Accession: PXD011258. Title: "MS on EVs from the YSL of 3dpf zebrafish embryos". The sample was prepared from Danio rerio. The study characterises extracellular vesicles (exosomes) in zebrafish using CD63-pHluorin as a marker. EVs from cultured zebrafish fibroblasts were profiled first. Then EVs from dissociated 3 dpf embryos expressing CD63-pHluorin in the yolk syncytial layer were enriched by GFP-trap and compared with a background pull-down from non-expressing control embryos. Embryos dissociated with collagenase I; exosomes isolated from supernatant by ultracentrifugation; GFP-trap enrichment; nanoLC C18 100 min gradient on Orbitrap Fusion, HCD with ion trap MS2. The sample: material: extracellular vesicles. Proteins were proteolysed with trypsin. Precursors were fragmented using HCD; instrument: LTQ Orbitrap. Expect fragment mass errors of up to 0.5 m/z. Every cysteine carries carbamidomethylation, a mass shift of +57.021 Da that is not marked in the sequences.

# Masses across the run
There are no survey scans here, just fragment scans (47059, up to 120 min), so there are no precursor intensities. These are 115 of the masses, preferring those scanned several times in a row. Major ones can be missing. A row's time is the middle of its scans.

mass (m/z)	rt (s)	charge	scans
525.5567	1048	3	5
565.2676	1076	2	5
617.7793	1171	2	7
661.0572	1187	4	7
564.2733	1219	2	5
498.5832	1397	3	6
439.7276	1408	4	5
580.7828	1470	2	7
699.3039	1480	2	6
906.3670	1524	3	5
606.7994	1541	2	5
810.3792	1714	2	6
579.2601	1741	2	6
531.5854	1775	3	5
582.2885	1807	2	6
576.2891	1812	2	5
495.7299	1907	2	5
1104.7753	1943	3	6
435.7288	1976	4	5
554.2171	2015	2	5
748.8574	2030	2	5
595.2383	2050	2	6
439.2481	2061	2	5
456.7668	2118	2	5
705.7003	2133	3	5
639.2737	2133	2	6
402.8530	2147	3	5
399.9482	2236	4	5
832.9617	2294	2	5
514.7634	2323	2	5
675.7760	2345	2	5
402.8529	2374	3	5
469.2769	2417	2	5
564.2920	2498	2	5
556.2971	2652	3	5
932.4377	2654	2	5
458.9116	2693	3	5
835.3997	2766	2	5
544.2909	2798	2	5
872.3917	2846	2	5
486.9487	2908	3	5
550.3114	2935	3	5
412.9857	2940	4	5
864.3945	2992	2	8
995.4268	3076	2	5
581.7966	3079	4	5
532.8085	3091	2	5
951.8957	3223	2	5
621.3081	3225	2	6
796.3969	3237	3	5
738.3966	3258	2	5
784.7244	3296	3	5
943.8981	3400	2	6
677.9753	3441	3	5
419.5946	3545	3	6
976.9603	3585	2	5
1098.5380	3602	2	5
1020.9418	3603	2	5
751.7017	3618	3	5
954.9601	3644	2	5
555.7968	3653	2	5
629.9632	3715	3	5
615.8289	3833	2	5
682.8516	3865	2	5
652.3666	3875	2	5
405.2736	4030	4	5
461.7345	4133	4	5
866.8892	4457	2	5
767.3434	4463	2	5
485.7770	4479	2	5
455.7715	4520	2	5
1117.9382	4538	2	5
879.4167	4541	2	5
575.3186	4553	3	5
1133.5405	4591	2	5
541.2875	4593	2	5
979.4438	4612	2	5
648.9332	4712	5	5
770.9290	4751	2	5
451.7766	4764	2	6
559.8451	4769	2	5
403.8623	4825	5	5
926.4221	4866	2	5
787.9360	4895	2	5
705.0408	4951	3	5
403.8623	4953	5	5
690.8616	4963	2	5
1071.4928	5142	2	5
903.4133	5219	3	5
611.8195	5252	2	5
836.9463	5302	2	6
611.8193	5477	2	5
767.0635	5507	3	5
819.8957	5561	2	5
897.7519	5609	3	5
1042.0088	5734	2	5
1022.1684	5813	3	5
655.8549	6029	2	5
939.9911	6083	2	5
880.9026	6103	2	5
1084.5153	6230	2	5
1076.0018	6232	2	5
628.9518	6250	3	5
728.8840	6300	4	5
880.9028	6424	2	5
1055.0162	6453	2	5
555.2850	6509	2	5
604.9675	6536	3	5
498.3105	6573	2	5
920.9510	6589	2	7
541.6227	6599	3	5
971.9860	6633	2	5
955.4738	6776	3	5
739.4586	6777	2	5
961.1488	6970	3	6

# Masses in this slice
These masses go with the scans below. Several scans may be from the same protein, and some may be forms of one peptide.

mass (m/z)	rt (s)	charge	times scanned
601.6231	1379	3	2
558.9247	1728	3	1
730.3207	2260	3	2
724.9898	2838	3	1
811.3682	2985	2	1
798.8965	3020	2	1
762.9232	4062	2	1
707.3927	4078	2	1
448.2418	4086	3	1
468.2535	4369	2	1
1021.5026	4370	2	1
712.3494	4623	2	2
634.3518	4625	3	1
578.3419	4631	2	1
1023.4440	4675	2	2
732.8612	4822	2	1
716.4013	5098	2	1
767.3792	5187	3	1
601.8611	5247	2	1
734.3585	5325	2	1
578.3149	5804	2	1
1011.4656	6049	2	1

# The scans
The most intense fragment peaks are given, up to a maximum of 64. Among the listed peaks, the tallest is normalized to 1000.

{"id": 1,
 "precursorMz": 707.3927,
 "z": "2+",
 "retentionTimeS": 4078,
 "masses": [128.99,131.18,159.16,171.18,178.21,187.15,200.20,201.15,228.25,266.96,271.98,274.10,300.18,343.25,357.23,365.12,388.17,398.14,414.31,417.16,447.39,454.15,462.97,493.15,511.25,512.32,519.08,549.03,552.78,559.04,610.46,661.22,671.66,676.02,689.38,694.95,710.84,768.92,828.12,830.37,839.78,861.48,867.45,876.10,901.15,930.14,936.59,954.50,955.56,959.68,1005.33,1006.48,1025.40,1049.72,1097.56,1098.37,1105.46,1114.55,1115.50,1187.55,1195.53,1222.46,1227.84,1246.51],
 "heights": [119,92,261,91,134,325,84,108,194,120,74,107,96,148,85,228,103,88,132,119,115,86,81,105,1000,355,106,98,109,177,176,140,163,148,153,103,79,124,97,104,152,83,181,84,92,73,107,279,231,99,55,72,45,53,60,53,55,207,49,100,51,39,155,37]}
Identified fragments: a(2) 159.16; b(2) 187.15; y(2)-H2O 228.25; a(3) 271.98; b(3) 300.18; y(4) 414.31; y(5) 511.25; y(5) isotope 512.32; y(6) 610.46; y(9) 867.45; y(10)-H2O 936.59; y(10) 954.50; y(11) 1114.55; y(11) isotope 1115.50; y(12) 1227.84
Peptide: SVLCSGTVVPPAVK - near certain, 98%
From: Plexin-B2a isoform X1 (plxnb2a.1, A0AC58J7C8)

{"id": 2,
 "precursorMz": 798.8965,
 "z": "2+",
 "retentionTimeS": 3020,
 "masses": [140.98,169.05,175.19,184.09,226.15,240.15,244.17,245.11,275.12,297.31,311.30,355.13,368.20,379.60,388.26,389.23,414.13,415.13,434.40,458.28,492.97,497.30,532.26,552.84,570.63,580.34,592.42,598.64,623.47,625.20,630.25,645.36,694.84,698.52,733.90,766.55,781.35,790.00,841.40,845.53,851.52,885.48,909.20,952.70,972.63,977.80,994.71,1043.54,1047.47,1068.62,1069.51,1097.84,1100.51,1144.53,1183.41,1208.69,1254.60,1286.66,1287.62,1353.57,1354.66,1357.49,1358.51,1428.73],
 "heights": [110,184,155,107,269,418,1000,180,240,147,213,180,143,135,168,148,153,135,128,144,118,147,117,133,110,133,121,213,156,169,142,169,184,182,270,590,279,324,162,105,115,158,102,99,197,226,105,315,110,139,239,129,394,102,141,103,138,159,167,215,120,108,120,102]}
Identified fragments: a(2) 140.98; b(2) 169.05; y(2)-H2O 226.15; b(3) 240.15; y(2) 244.17; b(4) 311.30; b(5) 368.20; y(4) 414.13; b(6) 497.30; b(8) 625.20; prec-H2O++ 790.00; b(10) 841.40; y(8) 885.48; y(9) 972.63; y(10) 1043.54; b(12) 1069.51; y(11) 1100.51; b(13) 1183.41; b(14) 1254.60; y(13) 1286.66; b(15) 1353.57; b(15) isotope 1354.66; y(14) 1357.49; y(15) 1428.73
Peptide: APAAGEGASEVENAVPK - near certain, 99%
From: Solute carrier family 38 member 10 isoform X2 (slc38a10, A0A8M6Z226)

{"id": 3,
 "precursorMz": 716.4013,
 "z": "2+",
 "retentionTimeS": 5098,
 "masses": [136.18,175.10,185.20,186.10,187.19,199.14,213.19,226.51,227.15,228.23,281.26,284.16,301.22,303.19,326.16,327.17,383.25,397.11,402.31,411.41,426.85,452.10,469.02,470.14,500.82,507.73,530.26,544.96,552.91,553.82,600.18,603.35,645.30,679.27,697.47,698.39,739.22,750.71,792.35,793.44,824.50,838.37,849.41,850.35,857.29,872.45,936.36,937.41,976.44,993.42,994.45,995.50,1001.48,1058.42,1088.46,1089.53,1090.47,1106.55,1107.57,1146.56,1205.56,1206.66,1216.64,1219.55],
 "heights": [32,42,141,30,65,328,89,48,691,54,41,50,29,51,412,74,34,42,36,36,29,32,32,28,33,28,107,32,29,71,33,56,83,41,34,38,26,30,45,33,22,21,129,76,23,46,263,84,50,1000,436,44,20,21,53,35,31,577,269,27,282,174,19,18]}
Identified fragments: y(1) 175.10; a(2) 199.14; b(2) 227.15; y(2) 303.19; b(3) 326.16; y(3) 402.31; a(4) 411.41; y(4) 530.26; y(10)++ 553.82; y(11)++ 603.35; y(5) 645.30; y(6) 792.35; y(7) 849.41; y(7) isotope 850.35; y(8) 936.36; y(8) isotope 937.41; y(9)-NH3 976.44; y(9) 993.42; y(9) isotope 994.45; y(10)-H2O 1088.46; y(10) 1106.55; y(10) isotope 1107.57; y(11) 1205.56; y(11) isotope 1206.66
Peptide: ILVIGSGFDQVQR - near certain, 99%
From: Plexin-B2a isoform X1 (plxnb2a.1, A0AC58J7C8)

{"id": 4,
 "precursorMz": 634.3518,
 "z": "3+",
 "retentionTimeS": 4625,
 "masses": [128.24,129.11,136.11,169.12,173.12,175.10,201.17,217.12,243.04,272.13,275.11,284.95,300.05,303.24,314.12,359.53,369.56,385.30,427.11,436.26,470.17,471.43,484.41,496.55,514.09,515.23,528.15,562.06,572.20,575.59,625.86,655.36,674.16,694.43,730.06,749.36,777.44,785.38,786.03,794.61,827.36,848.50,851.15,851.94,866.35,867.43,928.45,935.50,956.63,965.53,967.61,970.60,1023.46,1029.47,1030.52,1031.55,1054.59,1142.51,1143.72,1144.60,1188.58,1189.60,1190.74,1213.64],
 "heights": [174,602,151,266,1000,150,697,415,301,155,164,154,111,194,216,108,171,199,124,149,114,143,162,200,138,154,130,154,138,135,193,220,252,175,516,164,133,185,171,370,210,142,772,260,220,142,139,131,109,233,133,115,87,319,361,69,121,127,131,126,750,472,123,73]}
Identified fragments: y(1)-H2O 129.11; a(2) 173.12; b(2) 201.17; y(4)++ 275.11; b(3) 314.12; y(3) 436.26; b(5) 514.09; y(13)++ 694.43; y(14)++ 730.06; y(6) 749.36; y(15)++ 794.61; y(7) 848.50; y(16)++ 851.15; y(8) 935.50; y(11) 1188.58; y(11) isotope 1189.60
Peptide: TVIEAAKPGVSVLSLCEK - near certain, 99%
From: Proliferation-associated 2G4, b (pa2g4b, Q6PHD8)

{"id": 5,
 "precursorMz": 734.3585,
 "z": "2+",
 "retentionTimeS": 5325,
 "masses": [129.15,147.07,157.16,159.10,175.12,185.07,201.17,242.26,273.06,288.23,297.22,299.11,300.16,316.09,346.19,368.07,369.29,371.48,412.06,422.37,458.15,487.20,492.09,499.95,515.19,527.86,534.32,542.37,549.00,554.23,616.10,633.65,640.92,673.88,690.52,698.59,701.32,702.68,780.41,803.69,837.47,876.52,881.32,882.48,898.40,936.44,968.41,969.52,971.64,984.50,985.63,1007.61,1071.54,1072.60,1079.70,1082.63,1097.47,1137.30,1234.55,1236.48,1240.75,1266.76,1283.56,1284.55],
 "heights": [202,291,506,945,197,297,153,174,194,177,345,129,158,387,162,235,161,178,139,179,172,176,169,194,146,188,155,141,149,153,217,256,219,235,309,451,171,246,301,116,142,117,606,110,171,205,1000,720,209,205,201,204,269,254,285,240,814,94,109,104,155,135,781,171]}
Identified fragments: a(2) 157.16; imm W 159.10; y(1) 175.12; b(2) 185.07; y(11)++ 698.59; y(6) 780.41; y(7) 881.32; y(7) isotope 882.48; y(8) 968.41; y(8) isotope 969.52; y(9) 1097.47; y(10) 1283.56; y(10) isotope 1284.55
Peptide: AIWESTSFELER - near certain, 99%
From: Phosphoribosylformylglycinamidine synthase (pfas, Q5TZ72)

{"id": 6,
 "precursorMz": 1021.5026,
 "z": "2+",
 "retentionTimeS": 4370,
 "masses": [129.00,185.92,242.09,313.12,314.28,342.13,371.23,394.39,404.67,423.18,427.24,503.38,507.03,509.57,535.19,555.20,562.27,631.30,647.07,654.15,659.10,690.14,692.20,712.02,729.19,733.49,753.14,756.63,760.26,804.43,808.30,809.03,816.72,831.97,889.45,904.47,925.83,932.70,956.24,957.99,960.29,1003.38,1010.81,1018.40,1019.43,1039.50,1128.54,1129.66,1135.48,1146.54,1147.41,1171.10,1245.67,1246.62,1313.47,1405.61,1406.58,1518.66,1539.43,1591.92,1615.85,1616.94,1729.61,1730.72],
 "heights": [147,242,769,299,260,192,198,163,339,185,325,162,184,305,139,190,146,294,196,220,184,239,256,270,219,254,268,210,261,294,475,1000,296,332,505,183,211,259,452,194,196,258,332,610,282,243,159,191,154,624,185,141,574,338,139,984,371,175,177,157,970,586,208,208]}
Identified fragments: b(2) 242.09; b(3) 313.12; b(4) 427.24; y(5) 503.38; y(9)++ 509.57; y(6) 631.30; y(7) or y(13)++ 760.26; y(14)++ 808.30; y(8) 889.45; y(9) 1018.40; y(9) isotope 1019.43; y(10)-H2O 1128.54; b(10)-H2O 1135.48; y(10) 1146.54; y(10) isotope 1147.41; y(11) 1245.67; y(11) isotope 1246.62; y(12) 1405.61; y(12) isotope 1406.58; y(13) 1518.66; y(14) 1615.85; y(14) isotope 1616.94
Peptide: LQANPLCVQEEEQGLASR - near certain, 99%
From: Phosphoribosylformylglycinamidine synthase (pfas, Q5TZ72)

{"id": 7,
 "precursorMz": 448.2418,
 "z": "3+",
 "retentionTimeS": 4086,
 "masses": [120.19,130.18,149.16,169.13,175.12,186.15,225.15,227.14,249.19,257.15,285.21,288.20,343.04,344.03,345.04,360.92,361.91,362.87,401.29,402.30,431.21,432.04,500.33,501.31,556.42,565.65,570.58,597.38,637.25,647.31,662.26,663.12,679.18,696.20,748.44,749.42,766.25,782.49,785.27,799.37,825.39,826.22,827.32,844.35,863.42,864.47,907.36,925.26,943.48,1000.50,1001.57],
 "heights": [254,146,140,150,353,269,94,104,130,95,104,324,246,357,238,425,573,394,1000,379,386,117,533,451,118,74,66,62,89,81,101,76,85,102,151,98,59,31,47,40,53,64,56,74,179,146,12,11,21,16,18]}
Identified fragments: imm F 120.19; y(1) 175.12; a(2) 186.15; y(2) 288.20; b(3) 343.04; y(3) 401.29; y(3) isotope 402.30; y(4) 500.33; y(9)-H2O++ 556.42; y(5) 647.31; b(6) 696.20; y(6) 748.44; b(7)-H2O 825.39; b(7)-NH3 826.22; y(7) 863.42; y(8) 1000.50
Peptide: NVEHDTFVLIR - near certain, 99%
From: Lectin, mannose-binding 2-like b (lman2lb, Q08C89)

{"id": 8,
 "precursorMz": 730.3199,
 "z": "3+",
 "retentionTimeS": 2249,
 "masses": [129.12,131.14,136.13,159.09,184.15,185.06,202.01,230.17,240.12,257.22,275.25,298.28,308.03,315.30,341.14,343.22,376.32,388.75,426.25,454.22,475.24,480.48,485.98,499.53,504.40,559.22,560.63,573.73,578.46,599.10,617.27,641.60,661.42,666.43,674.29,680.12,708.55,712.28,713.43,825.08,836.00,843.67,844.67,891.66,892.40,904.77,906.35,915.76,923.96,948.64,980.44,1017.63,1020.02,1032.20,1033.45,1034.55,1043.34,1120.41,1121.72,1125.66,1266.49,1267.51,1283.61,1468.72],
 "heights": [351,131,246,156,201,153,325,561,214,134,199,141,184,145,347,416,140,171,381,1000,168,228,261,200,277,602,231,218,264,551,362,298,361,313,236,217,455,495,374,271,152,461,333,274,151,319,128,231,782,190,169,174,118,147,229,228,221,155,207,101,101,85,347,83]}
Identified fragments: y(1)-H2O 129.12; imm Y 136.13; a(2) 202.01; b(2) 230.17; y(2)-H2O 257.22; y(2) 275.25; a(3) 315.30; b(3) 343.22; y(7)++ 388.75; a(4) or y(4) 475.24; y(10)++ 560.63; y(6) 661.42; y(15)++ 843.67; b(16)-H2O++ 892.40; b(8) 906.35; y(16)++ 923.96; y(17)++ 980.44; y(9) 1033.45; y(11) 1283.61; y(13) 1468.72
Peptide: NDLCM[+15.9949]AGQYSEQDGESLKK - near certain, 99%
From: Sodium/potassium-transporting ATPase subunit beta (atp1b3a, Q8QHI1)

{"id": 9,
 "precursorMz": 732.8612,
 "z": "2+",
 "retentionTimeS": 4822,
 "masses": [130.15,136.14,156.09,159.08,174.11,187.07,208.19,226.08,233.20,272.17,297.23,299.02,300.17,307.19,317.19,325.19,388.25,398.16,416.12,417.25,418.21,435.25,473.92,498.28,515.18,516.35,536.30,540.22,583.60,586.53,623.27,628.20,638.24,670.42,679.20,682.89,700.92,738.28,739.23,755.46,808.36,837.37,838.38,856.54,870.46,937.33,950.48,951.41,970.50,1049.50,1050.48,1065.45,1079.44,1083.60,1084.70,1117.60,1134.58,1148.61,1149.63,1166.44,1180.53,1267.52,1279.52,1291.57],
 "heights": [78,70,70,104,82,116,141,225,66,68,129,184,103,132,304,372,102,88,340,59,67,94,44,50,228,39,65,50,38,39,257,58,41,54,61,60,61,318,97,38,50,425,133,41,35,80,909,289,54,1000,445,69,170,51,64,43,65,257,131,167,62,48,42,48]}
Identified fragments: imm Y 136.14; b(2)-H2O 299.02; b(2) 317.19; a(3) 388.25; b(3)-H2O 398.16; b(3) 416.12; y(3)-NH3 418.21; y(3) 435.25; b(4)-NH3 498.28; b(4) 515.18; b(4) isotope 516.35; y(4) 536.30; y(5) 623.27; b(5) 628.20; y(6) 738.28; y(6) isotope 739.23; y(7) 837.37; y(7) isotope 838.38; y(8) 950.48; y(8) isotope 951.41; y(9) 1049.50; y(9) isotope 1050.48; y(10) 1148.61; y(10) isotope 1149.63; y(11)-NH3 1291.57
Peptide: [+42.0106]-NCVVLVDSTPYR - very likely, 85%
From: Small ribosomal subunit protein eS8 (rps8, P62247)

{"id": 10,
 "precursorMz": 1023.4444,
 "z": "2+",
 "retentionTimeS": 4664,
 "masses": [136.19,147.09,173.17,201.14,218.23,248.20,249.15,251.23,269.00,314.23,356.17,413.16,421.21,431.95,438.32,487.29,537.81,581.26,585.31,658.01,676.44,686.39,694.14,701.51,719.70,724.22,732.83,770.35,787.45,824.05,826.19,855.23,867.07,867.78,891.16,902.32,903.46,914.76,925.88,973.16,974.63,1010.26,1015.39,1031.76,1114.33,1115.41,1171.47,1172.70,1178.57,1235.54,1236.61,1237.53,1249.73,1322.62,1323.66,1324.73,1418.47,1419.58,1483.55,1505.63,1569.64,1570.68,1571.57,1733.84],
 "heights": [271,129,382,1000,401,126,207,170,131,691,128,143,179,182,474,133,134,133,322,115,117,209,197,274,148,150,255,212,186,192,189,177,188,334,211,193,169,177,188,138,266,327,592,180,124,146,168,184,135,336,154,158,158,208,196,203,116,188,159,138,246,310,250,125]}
Identified fragments: imm Y 136.19; y(1) 147.09; a(2) 173.17; b(2) 201.14; y(2) 218.23; b(3) 314.23; y(4)-NH3 421.21; y(4) 438.32; y(5) 585.31; y(6) 686.39; b(6) 724.22; y(13)-H2O++ 732.83; y(7)-NH3 770.35; y(7) 787.45; y(15)++ 867.07; y(8) 902.32; b(9) 1015.39; y(10) 1178.57; y(11) 1235.54; y(11) isotope 1236.61; y(12) 1322.62; y(12) isotope 1323.66; y(14) 1569.64
Peptide: SLLYSCSGM[+15.9949]EDTTFGYAK - near certain, 99%
From: Sodium/potassium-transporting ATPase subunit beta (atp1b3a, Q8QHI1)

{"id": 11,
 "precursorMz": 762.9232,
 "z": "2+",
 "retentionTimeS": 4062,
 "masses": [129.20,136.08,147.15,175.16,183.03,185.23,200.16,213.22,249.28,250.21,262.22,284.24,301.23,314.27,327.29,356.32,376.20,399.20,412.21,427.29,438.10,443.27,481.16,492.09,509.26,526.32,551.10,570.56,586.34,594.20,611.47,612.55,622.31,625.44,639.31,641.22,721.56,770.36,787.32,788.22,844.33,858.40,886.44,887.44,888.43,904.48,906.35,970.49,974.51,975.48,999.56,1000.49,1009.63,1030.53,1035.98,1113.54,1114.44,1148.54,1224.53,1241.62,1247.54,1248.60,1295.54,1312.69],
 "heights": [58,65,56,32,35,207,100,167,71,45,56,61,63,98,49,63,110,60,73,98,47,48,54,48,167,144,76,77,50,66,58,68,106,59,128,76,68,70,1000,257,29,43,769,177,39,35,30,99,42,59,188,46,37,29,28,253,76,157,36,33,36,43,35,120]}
Identified fragments: y(1) 147.15; a(2) 185.23; b(2) 213.22; y(2) 262.22; b(3) 284.24; y(3) 376.20; b(4) 412.21; b(5)-NH3 509.26; b(5) 526.32; y(5)-NH3 586.34; a(6) 611.47; b(6)-NH3 622.31; b(6) 639.31; b(7)-NH3 721.56; y(7)-NH3 770.36; y(7) 787.32; y(7) isotope 788.22; y(8) 886.44; y(8) isotope 887.44; b(9)-H2O 904.48; y(9) 999.56; y(9) isotope 1000.49; y(10) 1113.54; y(10) isotope 1114.44; y(11)-NH3 1224.53; y(11) 1241.62; y(12) 1312.69
Peptide: VLAQNIVPSNLNDK - near certain, 99%
From: a variant or close relative of Plexin-B2a isoform X1 (plxnb2a.1, A0AC58J7C8)

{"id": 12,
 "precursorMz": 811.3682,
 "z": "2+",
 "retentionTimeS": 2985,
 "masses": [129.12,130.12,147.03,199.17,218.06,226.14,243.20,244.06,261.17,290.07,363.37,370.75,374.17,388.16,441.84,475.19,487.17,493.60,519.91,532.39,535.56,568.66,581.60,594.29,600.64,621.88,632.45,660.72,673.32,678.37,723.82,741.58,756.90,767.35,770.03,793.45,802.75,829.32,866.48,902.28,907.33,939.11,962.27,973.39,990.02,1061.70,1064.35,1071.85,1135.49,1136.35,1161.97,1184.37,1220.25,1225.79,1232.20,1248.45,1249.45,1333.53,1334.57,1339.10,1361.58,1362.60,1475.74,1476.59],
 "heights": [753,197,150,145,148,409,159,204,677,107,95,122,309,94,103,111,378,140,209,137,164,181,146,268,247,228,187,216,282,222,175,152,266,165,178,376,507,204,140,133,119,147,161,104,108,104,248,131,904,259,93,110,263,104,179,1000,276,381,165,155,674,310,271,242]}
Identified fragments: y(1)-H2O 129.12; y(1) 147.03; b(2) 226.14; y(2)-H2O 243.20; y(2)-NH3 244.06; y(2) 261.17; y(3) 374.17; y(4) or b(4)-NH3 487.17; prec-H2O++ 802.75; y(8) 962.27; b(8) 1064.35; b(9) 1135.49; b(9) isotope 1136.35; b(10) 1248.45; b(10) isotope 1249.45; b(11) 1361.58; b(11) isotope 1362.60; b(12) 1475.74; b(12) isotope 1476.59
Peptide: [-17.0265]-QNYDRDCEALINK - near certain, 99%
From: Ferritin (fthl27, Q6DHT8)

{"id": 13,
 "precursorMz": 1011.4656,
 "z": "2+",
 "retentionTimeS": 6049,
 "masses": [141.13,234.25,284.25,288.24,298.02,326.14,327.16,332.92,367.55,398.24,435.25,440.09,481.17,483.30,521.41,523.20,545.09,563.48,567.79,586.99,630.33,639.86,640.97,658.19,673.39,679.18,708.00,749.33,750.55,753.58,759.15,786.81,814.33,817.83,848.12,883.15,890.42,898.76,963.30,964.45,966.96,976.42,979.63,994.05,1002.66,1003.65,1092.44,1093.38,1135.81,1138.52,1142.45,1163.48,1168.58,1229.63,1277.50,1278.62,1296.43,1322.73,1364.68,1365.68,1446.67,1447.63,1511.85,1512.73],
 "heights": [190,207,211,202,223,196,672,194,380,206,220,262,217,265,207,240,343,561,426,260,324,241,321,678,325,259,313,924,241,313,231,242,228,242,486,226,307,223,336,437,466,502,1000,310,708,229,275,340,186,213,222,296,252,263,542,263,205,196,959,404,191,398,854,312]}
Identified fragments: a(2) 141.13; y(2) 288.24; b(4) 398.24; y(3) 435.25; a(5) 483.30; y(4) 563.48; b(6) 658.19; y(6) 749.33; y(7) 848.12; y(8) 963.30; y(17)++ 976.42; prec-H2O++ 1002.66; y(9) 1092.44; y(10) 1163.48; y(11) 1277.50; y(11) isotope 1278.62; y(12) 1364.68; y(12) isotope 1365.68; y(13) 1511.85; y(13) isotope 1512.73
Peptide: APNDLM[+15.9949]SNAEDVADQFLR - near certain, 99%
From: Surfeit locus protein 4 (surf4l, Q6DGJ8)

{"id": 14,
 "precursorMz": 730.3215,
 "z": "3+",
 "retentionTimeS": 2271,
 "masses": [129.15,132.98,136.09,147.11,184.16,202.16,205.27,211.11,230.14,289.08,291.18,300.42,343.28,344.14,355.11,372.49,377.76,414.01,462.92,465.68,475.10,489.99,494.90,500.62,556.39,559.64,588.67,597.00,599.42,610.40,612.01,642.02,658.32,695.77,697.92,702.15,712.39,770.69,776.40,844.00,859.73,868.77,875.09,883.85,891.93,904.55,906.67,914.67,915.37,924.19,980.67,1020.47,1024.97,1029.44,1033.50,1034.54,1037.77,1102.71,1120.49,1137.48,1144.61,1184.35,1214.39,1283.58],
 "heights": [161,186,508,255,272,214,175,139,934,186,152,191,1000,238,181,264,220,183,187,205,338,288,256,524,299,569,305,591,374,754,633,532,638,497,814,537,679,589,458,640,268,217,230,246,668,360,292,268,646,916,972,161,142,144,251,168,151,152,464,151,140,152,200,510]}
Same precursor as scan 8 and at about the same time. The peaks in common include that scan's b(2), b(3), y(9), y(11), y(15)++, y(16)++ and y(17)++.
Identified fragments: y(1)-H2O 129.15; imm Y 136.09; y(1) 147.11; a(2) 202.16; b(2) 230.14; b(3) 343.28; y(4) 475.10; y(14)++ 770.69; y(7) 776.40; y(15)++ 844.00; y(8) 904.55; y(16)++ 924.19; y(17)++ 980.67; y(9) 1033.50; y(9) isotope 1034.54; y(10) 1120.49; y(11) 1283.58
Peptide: NDLCM[+15.9949]AGQYSEQDGESLKK - near certain, 99%
From: Sodium/potassium-transporting ATPase subunit beta (atp1b3a, Q8QHI1)

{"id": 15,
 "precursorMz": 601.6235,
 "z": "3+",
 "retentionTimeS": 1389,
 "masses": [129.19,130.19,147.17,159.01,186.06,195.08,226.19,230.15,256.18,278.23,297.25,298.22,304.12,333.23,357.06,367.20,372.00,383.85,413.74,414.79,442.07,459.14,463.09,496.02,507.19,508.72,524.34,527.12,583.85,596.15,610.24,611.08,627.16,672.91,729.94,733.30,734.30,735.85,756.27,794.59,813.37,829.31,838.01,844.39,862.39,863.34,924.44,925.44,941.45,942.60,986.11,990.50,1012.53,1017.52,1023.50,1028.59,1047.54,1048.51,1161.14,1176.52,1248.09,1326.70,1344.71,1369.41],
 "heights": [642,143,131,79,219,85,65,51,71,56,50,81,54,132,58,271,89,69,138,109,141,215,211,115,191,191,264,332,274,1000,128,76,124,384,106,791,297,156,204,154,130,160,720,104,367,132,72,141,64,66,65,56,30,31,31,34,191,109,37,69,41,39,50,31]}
Identified fragments: y(1)-H2O 129.19; y(1) 147.17; imm W 159.01; b(4)++ 230.15; y(2) 333.23; y(6)++ 367.20; b(4)-NH3 442.07; b(4) 459.14; y(8)++ 496.02; y(4) 507.19; y(9)++ 524.34; b(10)-H2O++ or b(10)-NH3++ 527.12; b(6)-NH3 610.24; b(6) 627.16; y(12)++ 672.91; y(13)++ 729.94; y(6) 733.30; y(6) isotope 734.30; b(14)++ 735.85; b(7) 756.27; y(14)++ 794.59; b(8) 813.37; y(15)++ 838.01; y(7)-H2O 844.39; y(7) 862.39; y(7) isotope 863.34; b(9)-NH3 924.44; b(9) 941.45; y(8) 990.50; y(9) 1047.54; y(9) isotope 1048.51; y(10) 1176.52; y(12) 1344.71
Peptide: KSENPAEGKEPESSWK - near certain, 99%
From: Sodium/potassium-transporting ATPase subunit beta (atp1b3a, Q8QHI1)

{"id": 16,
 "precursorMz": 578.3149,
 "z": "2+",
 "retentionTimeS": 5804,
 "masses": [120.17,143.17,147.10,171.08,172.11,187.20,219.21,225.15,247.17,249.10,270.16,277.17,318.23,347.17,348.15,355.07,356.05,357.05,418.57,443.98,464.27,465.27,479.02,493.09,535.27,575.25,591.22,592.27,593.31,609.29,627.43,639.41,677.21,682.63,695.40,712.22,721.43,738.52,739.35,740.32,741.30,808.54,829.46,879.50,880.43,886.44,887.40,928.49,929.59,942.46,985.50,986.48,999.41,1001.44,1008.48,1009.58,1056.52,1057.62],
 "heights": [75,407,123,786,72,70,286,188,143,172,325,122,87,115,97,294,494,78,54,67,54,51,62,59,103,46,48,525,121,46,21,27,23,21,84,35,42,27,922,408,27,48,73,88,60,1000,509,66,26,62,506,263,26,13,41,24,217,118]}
Identified fragments: imm F 120.17; a(2) 143.17; y(1) 147.10; b(2) 171.08; b(3) 270.16; y(3) 347.17; y(5) 535.27; y(6)-NH3 575.25; y(6) 592.27; y(6) isotope 593.31; y(7)-H2O 721.43; y(7) 739.35; y(7) isotope 740.32; y(8) 886.44; y(8) isotope 887.40; y(9) 985.50; y(9) isotope 986.48; y(10) 1056.52; y(10) isotope 1057.62
Peptide: VAVFFGGMSIK - near certain, 99%
From: RNA helicase (ddx39ab, Q803W0)

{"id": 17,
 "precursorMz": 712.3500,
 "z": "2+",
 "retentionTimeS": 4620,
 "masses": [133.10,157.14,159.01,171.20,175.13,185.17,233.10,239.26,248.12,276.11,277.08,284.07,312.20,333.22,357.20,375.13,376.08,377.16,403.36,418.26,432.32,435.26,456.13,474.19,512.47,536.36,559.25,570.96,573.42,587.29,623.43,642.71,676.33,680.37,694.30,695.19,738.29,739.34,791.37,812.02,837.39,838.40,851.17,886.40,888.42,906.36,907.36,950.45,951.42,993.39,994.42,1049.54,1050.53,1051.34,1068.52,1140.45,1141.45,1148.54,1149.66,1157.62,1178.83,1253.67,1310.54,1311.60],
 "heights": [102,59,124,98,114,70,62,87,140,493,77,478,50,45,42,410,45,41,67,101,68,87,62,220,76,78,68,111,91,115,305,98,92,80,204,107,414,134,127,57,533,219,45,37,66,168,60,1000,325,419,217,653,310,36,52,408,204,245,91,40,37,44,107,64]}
Against scan 9, this peptide measures about 41.02 Da lighter. Recurring here: scan 9's y(3), y(4), y(5), y(6), y(7), y(8), y(9) and y(10). Shifted by that mass: scan 9's b(2) to 276.11, b(3) to 375.13, b(4) to 474.19, b(5) to 587.29.
Identified fragments: y(1)-H2O 157.14; y(1) 175.13; a(2) 248.12; b(2) 276.11; b(3)-H2O 357.20; b(3) 375.13; b(3) isotope 376.08; y(3)-NH3 418.26; y(3) 435.26; b(4)-H2O 456.13; b(4) 474.19; y(4) 536.36; a(5) 559.25; b(5) 587.29; y(5) 623.43; y(6) 738.29; y(6) isotope 739.34; y(7) 837.39; y(7) isotope 838.40; b(8) 888.42; y(8) 950.45; y(8) isotope 951.42; y(9) 1049.54; y(9) isotope 1050.53; b(10)-H2O 1068.52; y(10) 1148.54; y(10) isotope 1149.66
Peptide: N[+0.9840]CVVLVDSTPYR - near certain, 99%
From: Small ribosomal subunit protein eS8 (rps8, P62247)

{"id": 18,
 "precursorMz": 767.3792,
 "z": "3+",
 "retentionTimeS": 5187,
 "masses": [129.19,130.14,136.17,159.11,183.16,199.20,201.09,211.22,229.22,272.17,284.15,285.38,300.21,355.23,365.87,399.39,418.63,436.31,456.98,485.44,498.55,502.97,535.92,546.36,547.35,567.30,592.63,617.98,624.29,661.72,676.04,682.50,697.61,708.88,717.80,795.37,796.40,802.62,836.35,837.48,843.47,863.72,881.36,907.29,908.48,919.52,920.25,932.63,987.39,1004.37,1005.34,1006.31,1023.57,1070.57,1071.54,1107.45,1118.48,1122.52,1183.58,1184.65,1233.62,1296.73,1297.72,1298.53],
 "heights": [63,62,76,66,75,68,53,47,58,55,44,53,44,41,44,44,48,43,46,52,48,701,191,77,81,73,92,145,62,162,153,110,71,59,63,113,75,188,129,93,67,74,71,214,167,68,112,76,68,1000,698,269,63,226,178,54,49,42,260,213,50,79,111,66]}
Identified fragments: y(2)-NH3 272.17; y(7)++ 418.63; y(9)++ 502.97; b(10)++ 535.92; y(5) 547.35; b(11)++ 592.63; b(13)++ 697.61; y(7) 836.35; y(15)++ 843.47; y(8) 907.29; y(9)-NH3 987.39; y(9) 1004.37; y(9) isotope 1005.34; b(10) 1070.57; b(10) isotope 1071.54; b(11) 1183.58; b(11) isotope 1184.65; b(12) 1296.73
Peptide: TATDPEKVLDLIPACENSGNR - very likely, 90%
From: Synaptophysin (sypa, B0S5B9)

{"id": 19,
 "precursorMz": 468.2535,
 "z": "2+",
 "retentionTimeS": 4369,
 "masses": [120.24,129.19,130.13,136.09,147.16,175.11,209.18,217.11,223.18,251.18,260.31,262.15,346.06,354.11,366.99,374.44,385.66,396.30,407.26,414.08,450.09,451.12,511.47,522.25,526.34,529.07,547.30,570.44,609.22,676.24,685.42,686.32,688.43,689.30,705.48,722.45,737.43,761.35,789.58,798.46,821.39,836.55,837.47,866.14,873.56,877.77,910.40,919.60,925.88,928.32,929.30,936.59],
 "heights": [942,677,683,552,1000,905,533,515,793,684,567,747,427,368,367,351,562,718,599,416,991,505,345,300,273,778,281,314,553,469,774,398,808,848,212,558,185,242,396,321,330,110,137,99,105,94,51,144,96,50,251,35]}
Identified fragments: imm F 120.24; imm Y 136.09; y(1) 147.16; a(2) 223.18; b(2) 251.18; y(2) 260.31; y(3) 407.26; y(4) 522.25; b(5) 676.24; y(5) 685.42; y(5) isotope 686.32; a(6) 761.35; y(6) 798.46
Peptide: HLYDFLK - near certain, 99%
From: Serine/threonine-protein phosphatase 4 regulatory subunit 1 (ppp4r1l, A0AC58JW51)

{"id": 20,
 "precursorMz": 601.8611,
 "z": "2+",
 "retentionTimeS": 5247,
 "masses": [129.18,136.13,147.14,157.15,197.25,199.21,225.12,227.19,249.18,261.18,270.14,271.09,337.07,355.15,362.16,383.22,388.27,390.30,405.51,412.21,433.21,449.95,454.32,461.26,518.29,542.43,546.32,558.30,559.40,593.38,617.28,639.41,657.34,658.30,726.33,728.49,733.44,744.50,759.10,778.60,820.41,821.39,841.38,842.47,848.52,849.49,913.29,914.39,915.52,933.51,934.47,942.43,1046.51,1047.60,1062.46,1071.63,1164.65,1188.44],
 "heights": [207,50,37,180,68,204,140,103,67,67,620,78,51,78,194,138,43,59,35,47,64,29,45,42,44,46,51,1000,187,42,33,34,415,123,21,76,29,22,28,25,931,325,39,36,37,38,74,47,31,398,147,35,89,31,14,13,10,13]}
Identified fragments: a(2) or y(1)-H2O 129.18; imm Y 136.13; y(1) 147.14; b(2) 157.15; b(3) 270.14; a(4) 355.15; y(4) 362.16; b(4) 383.22; y(5) 461.26; a(5) 518.29; b(5) 546.32; y(6) 558.30; y(6) isotope 559.40; y(7)-H2O 639.41; y(7) 657.34; y(7) isotope 658.30; y(8) 820.41; y(8) isotope 821.39; b(8) 841.38; y(9) 933.51; y(9) isotope 934.47; y(10) 1046.51; y(10) isotope 1047.60
Peptide: GVLLYVPVSAGK - near certain, 99%
From: Phosphoribosylformylglycinamidine synthase (pfas, Q5TZ72)

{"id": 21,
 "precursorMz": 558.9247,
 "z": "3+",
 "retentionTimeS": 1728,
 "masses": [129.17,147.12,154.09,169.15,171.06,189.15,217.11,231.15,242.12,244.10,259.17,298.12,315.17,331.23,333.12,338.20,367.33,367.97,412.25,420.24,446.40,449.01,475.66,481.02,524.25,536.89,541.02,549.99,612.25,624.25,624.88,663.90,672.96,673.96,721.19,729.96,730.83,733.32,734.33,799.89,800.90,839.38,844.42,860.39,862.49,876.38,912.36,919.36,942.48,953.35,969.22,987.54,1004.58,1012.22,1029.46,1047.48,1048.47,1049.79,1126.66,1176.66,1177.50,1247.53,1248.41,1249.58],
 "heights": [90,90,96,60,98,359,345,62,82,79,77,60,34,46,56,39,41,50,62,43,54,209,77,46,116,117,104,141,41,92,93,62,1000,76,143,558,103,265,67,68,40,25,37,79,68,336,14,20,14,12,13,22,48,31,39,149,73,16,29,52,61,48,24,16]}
Against scan 15, this peptide measures about 128.10 Da lighter. Recurring here: that scan's y(6), y(6)++, y(7), y(9), y(9)++, y(10), y(12)++ and y(13)++. Shifted by that mass: that scan's b(4) to 331.23 (b(3) here).
Identified fragments: y(1)-H2O 129.17; y(1) 147.12; a(2) 189.15; b(2) 217.11; b(3) 331.23; y(2) 333.12; y(6)++ 367.33; y(3) 420.24; y(12)+++ 449.01; y(9)++ 524.25; y(11)++ 624.25; y(12)++ 672.96; y(13)-H2O++ or y(13)-NH3++ 721.19; y(13)++ 729.96; y(6) 733.32; y(6) isotope 734.33; y(7)-H2O 844.42; y(7) 862.49; b(9) 942.48; y(9)-H2O 1029.46; y(9) 1047.48; y(9) isotope 1048.47; y(10) 1176.66; y(11) 1247.53; y(11) isotope 1248.41
Peptide: SENPAEGKEPESSWK - near certain, 99%
From: Sodium/potassium-transporting ATPase subunit beta (atp1b3a, Q8QHI1)

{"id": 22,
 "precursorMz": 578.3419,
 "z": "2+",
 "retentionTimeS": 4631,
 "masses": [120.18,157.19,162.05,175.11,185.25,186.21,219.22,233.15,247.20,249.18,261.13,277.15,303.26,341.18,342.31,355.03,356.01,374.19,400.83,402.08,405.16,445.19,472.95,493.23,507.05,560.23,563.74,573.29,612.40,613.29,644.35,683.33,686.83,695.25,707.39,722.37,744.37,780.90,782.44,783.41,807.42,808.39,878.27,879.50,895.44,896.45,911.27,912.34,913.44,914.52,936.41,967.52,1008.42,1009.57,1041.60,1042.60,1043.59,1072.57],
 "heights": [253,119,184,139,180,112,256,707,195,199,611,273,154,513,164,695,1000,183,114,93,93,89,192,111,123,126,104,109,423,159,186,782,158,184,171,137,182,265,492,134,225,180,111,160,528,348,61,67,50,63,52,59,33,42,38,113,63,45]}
Identified fragments: imm F 120.18; a(2) 233.15; b(2) 261.13; y(3) 341.18; b(3) 374.19; a(4) 445.19; y(6) 612.40; y(6) isotope 613.29; y(7) 683.33; y(8) 782.44; y(8) isotope 783.41; y(9) 895.44; y(9) isotope 896.45; b(9) 912.34; b(9) isotope 913.44; b(10) 1009.57; y(10) 1042.60; y(10) isotope 1043.59
Peptide: LFLVAPSSPPK - near certain, 99%
From: Plexin-B2a isoform X1 (plxnb2a.1, A0AC58J7C8)

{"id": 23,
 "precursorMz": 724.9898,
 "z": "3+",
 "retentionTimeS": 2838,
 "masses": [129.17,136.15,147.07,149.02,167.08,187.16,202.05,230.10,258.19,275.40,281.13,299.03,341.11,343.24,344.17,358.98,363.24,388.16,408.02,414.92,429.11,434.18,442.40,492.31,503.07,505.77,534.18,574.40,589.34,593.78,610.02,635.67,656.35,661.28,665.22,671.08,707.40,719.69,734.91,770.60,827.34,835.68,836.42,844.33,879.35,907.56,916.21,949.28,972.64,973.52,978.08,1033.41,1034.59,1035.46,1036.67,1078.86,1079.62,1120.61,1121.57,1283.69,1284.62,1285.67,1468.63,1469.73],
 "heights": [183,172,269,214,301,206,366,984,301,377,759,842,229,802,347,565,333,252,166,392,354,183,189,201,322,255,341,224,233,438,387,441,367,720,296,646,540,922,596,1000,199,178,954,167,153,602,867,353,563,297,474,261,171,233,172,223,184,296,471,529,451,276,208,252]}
Against scan 8, this peptide measures about 15.99 Da lighter. Shared peaks include that scan's b(2), b(3), y(2), y(11) and y(13). Moved by the same mass, divided by the ion's charge: scan 8's y(16)++ to 916.21, y(17)++ to 972.64.
Identified fragments: y(1)-H2O 129.17; imm Y 136.15; y(1) 147.07; a(2) 202.05; b(2) 230.10; y(2) 275.40; b(3) 343.24; b(11)++ 635.67; y(13)++ 734.91; y(14)++ 770.60; y(16)++ 916.21; y(17)++ 972.64; b(9)-H2O 1035.46; y(10) 1120.61; y(11) 1283.69; y(11) isotope 1284.62; y(13) 1468.63
Peptide: NDLCMAGQYSEQDGESLKK - near certain, 99%
From: Sodium/potassium-transporting ATPase subunit beta (atp1b3a, Q8QHI1)

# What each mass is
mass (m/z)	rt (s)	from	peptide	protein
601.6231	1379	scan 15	KSENPAEGKEPESSWK	atp1b3a
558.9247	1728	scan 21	SENPAEGKEPESSWK	atp1b3a
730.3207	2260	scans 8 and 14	NDLCM[+15.9949]AGQYSEQDGESLKK	atp1b3a
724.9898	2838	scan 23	NDLCMAGQYSEQDGESLKK	atp1b3a
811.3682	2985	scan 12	[-17.0265]-QNYDRDCEALINK	fthl27
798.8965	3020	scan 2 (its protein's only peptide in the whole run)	APAAGEGASEVENAVPK	slc38a10 (rests on one peptide)
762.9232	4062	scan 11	VLAQNIVPSNLNDK	a variant or close relative of plxnb2a.1
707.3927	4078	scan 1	SVLCSGTVVPPAVK	plxnb2a.1
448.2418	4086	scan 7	NVEHDTFVLIR	lman2lb
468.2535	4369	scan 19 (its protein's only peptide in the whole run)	HLYDFLK	ppp4r1l (rests on one peptide)
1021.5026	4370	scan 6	LQANPLCVQEEEQGLASR	pfas
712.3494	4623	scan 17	N[+0.9840]CVVLVDSTPYR	rps8
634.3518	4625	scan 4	TVIEAAKPGVSVLSLCEK	pa2g4b
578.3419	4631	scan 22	LFLVAPSSPPK	plxnb2a.1
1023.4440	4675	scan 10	SLLYSCSGM[+15.9949]EDTTFGYAK	atp1b3a
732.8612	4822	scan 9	[+42.0106]-NCVVLVDSTPYR	rps8
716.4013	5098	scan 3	ILVIGSGFDQVQR	plxnb2a.1
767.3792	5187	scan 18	TATDPEKVLDLIPACENSGNR	sypa
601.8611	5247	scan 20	GVLLYVPVSAGK	pfas
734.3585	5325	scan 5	AIWESTSFELER	pfas
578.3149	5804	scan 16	VAVFFGGMSIK	ddx39ab
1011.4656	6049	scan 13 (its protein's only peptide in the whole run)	APNDLM[+15.9949]SNAEDVADQFLR	surf4l (rests on one peptide)

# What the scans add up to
- Scans 1, 3, 11 and 22: 4 peptides of Plexin-B2a isoform X1 (plxnb2a.1, A0AC58J7C8) or of its close relatives.
- Scans 5, 6 and 20: 3 peptides of Phosphoribosylformylglycinamidine synthase (pfas, Q5TZ72). These scans cover residues 838-849 and 998-1027 of its 1314 residues.
- Scans 8, 10, 14, 15, 21 and 23: 4 peptides of Sodium/potassium-transporting ATPase subunit beta (atp1b3a, Q8QHI1). These scans cover residues 4-19, 124-142 and 149-166 of its 278 residues.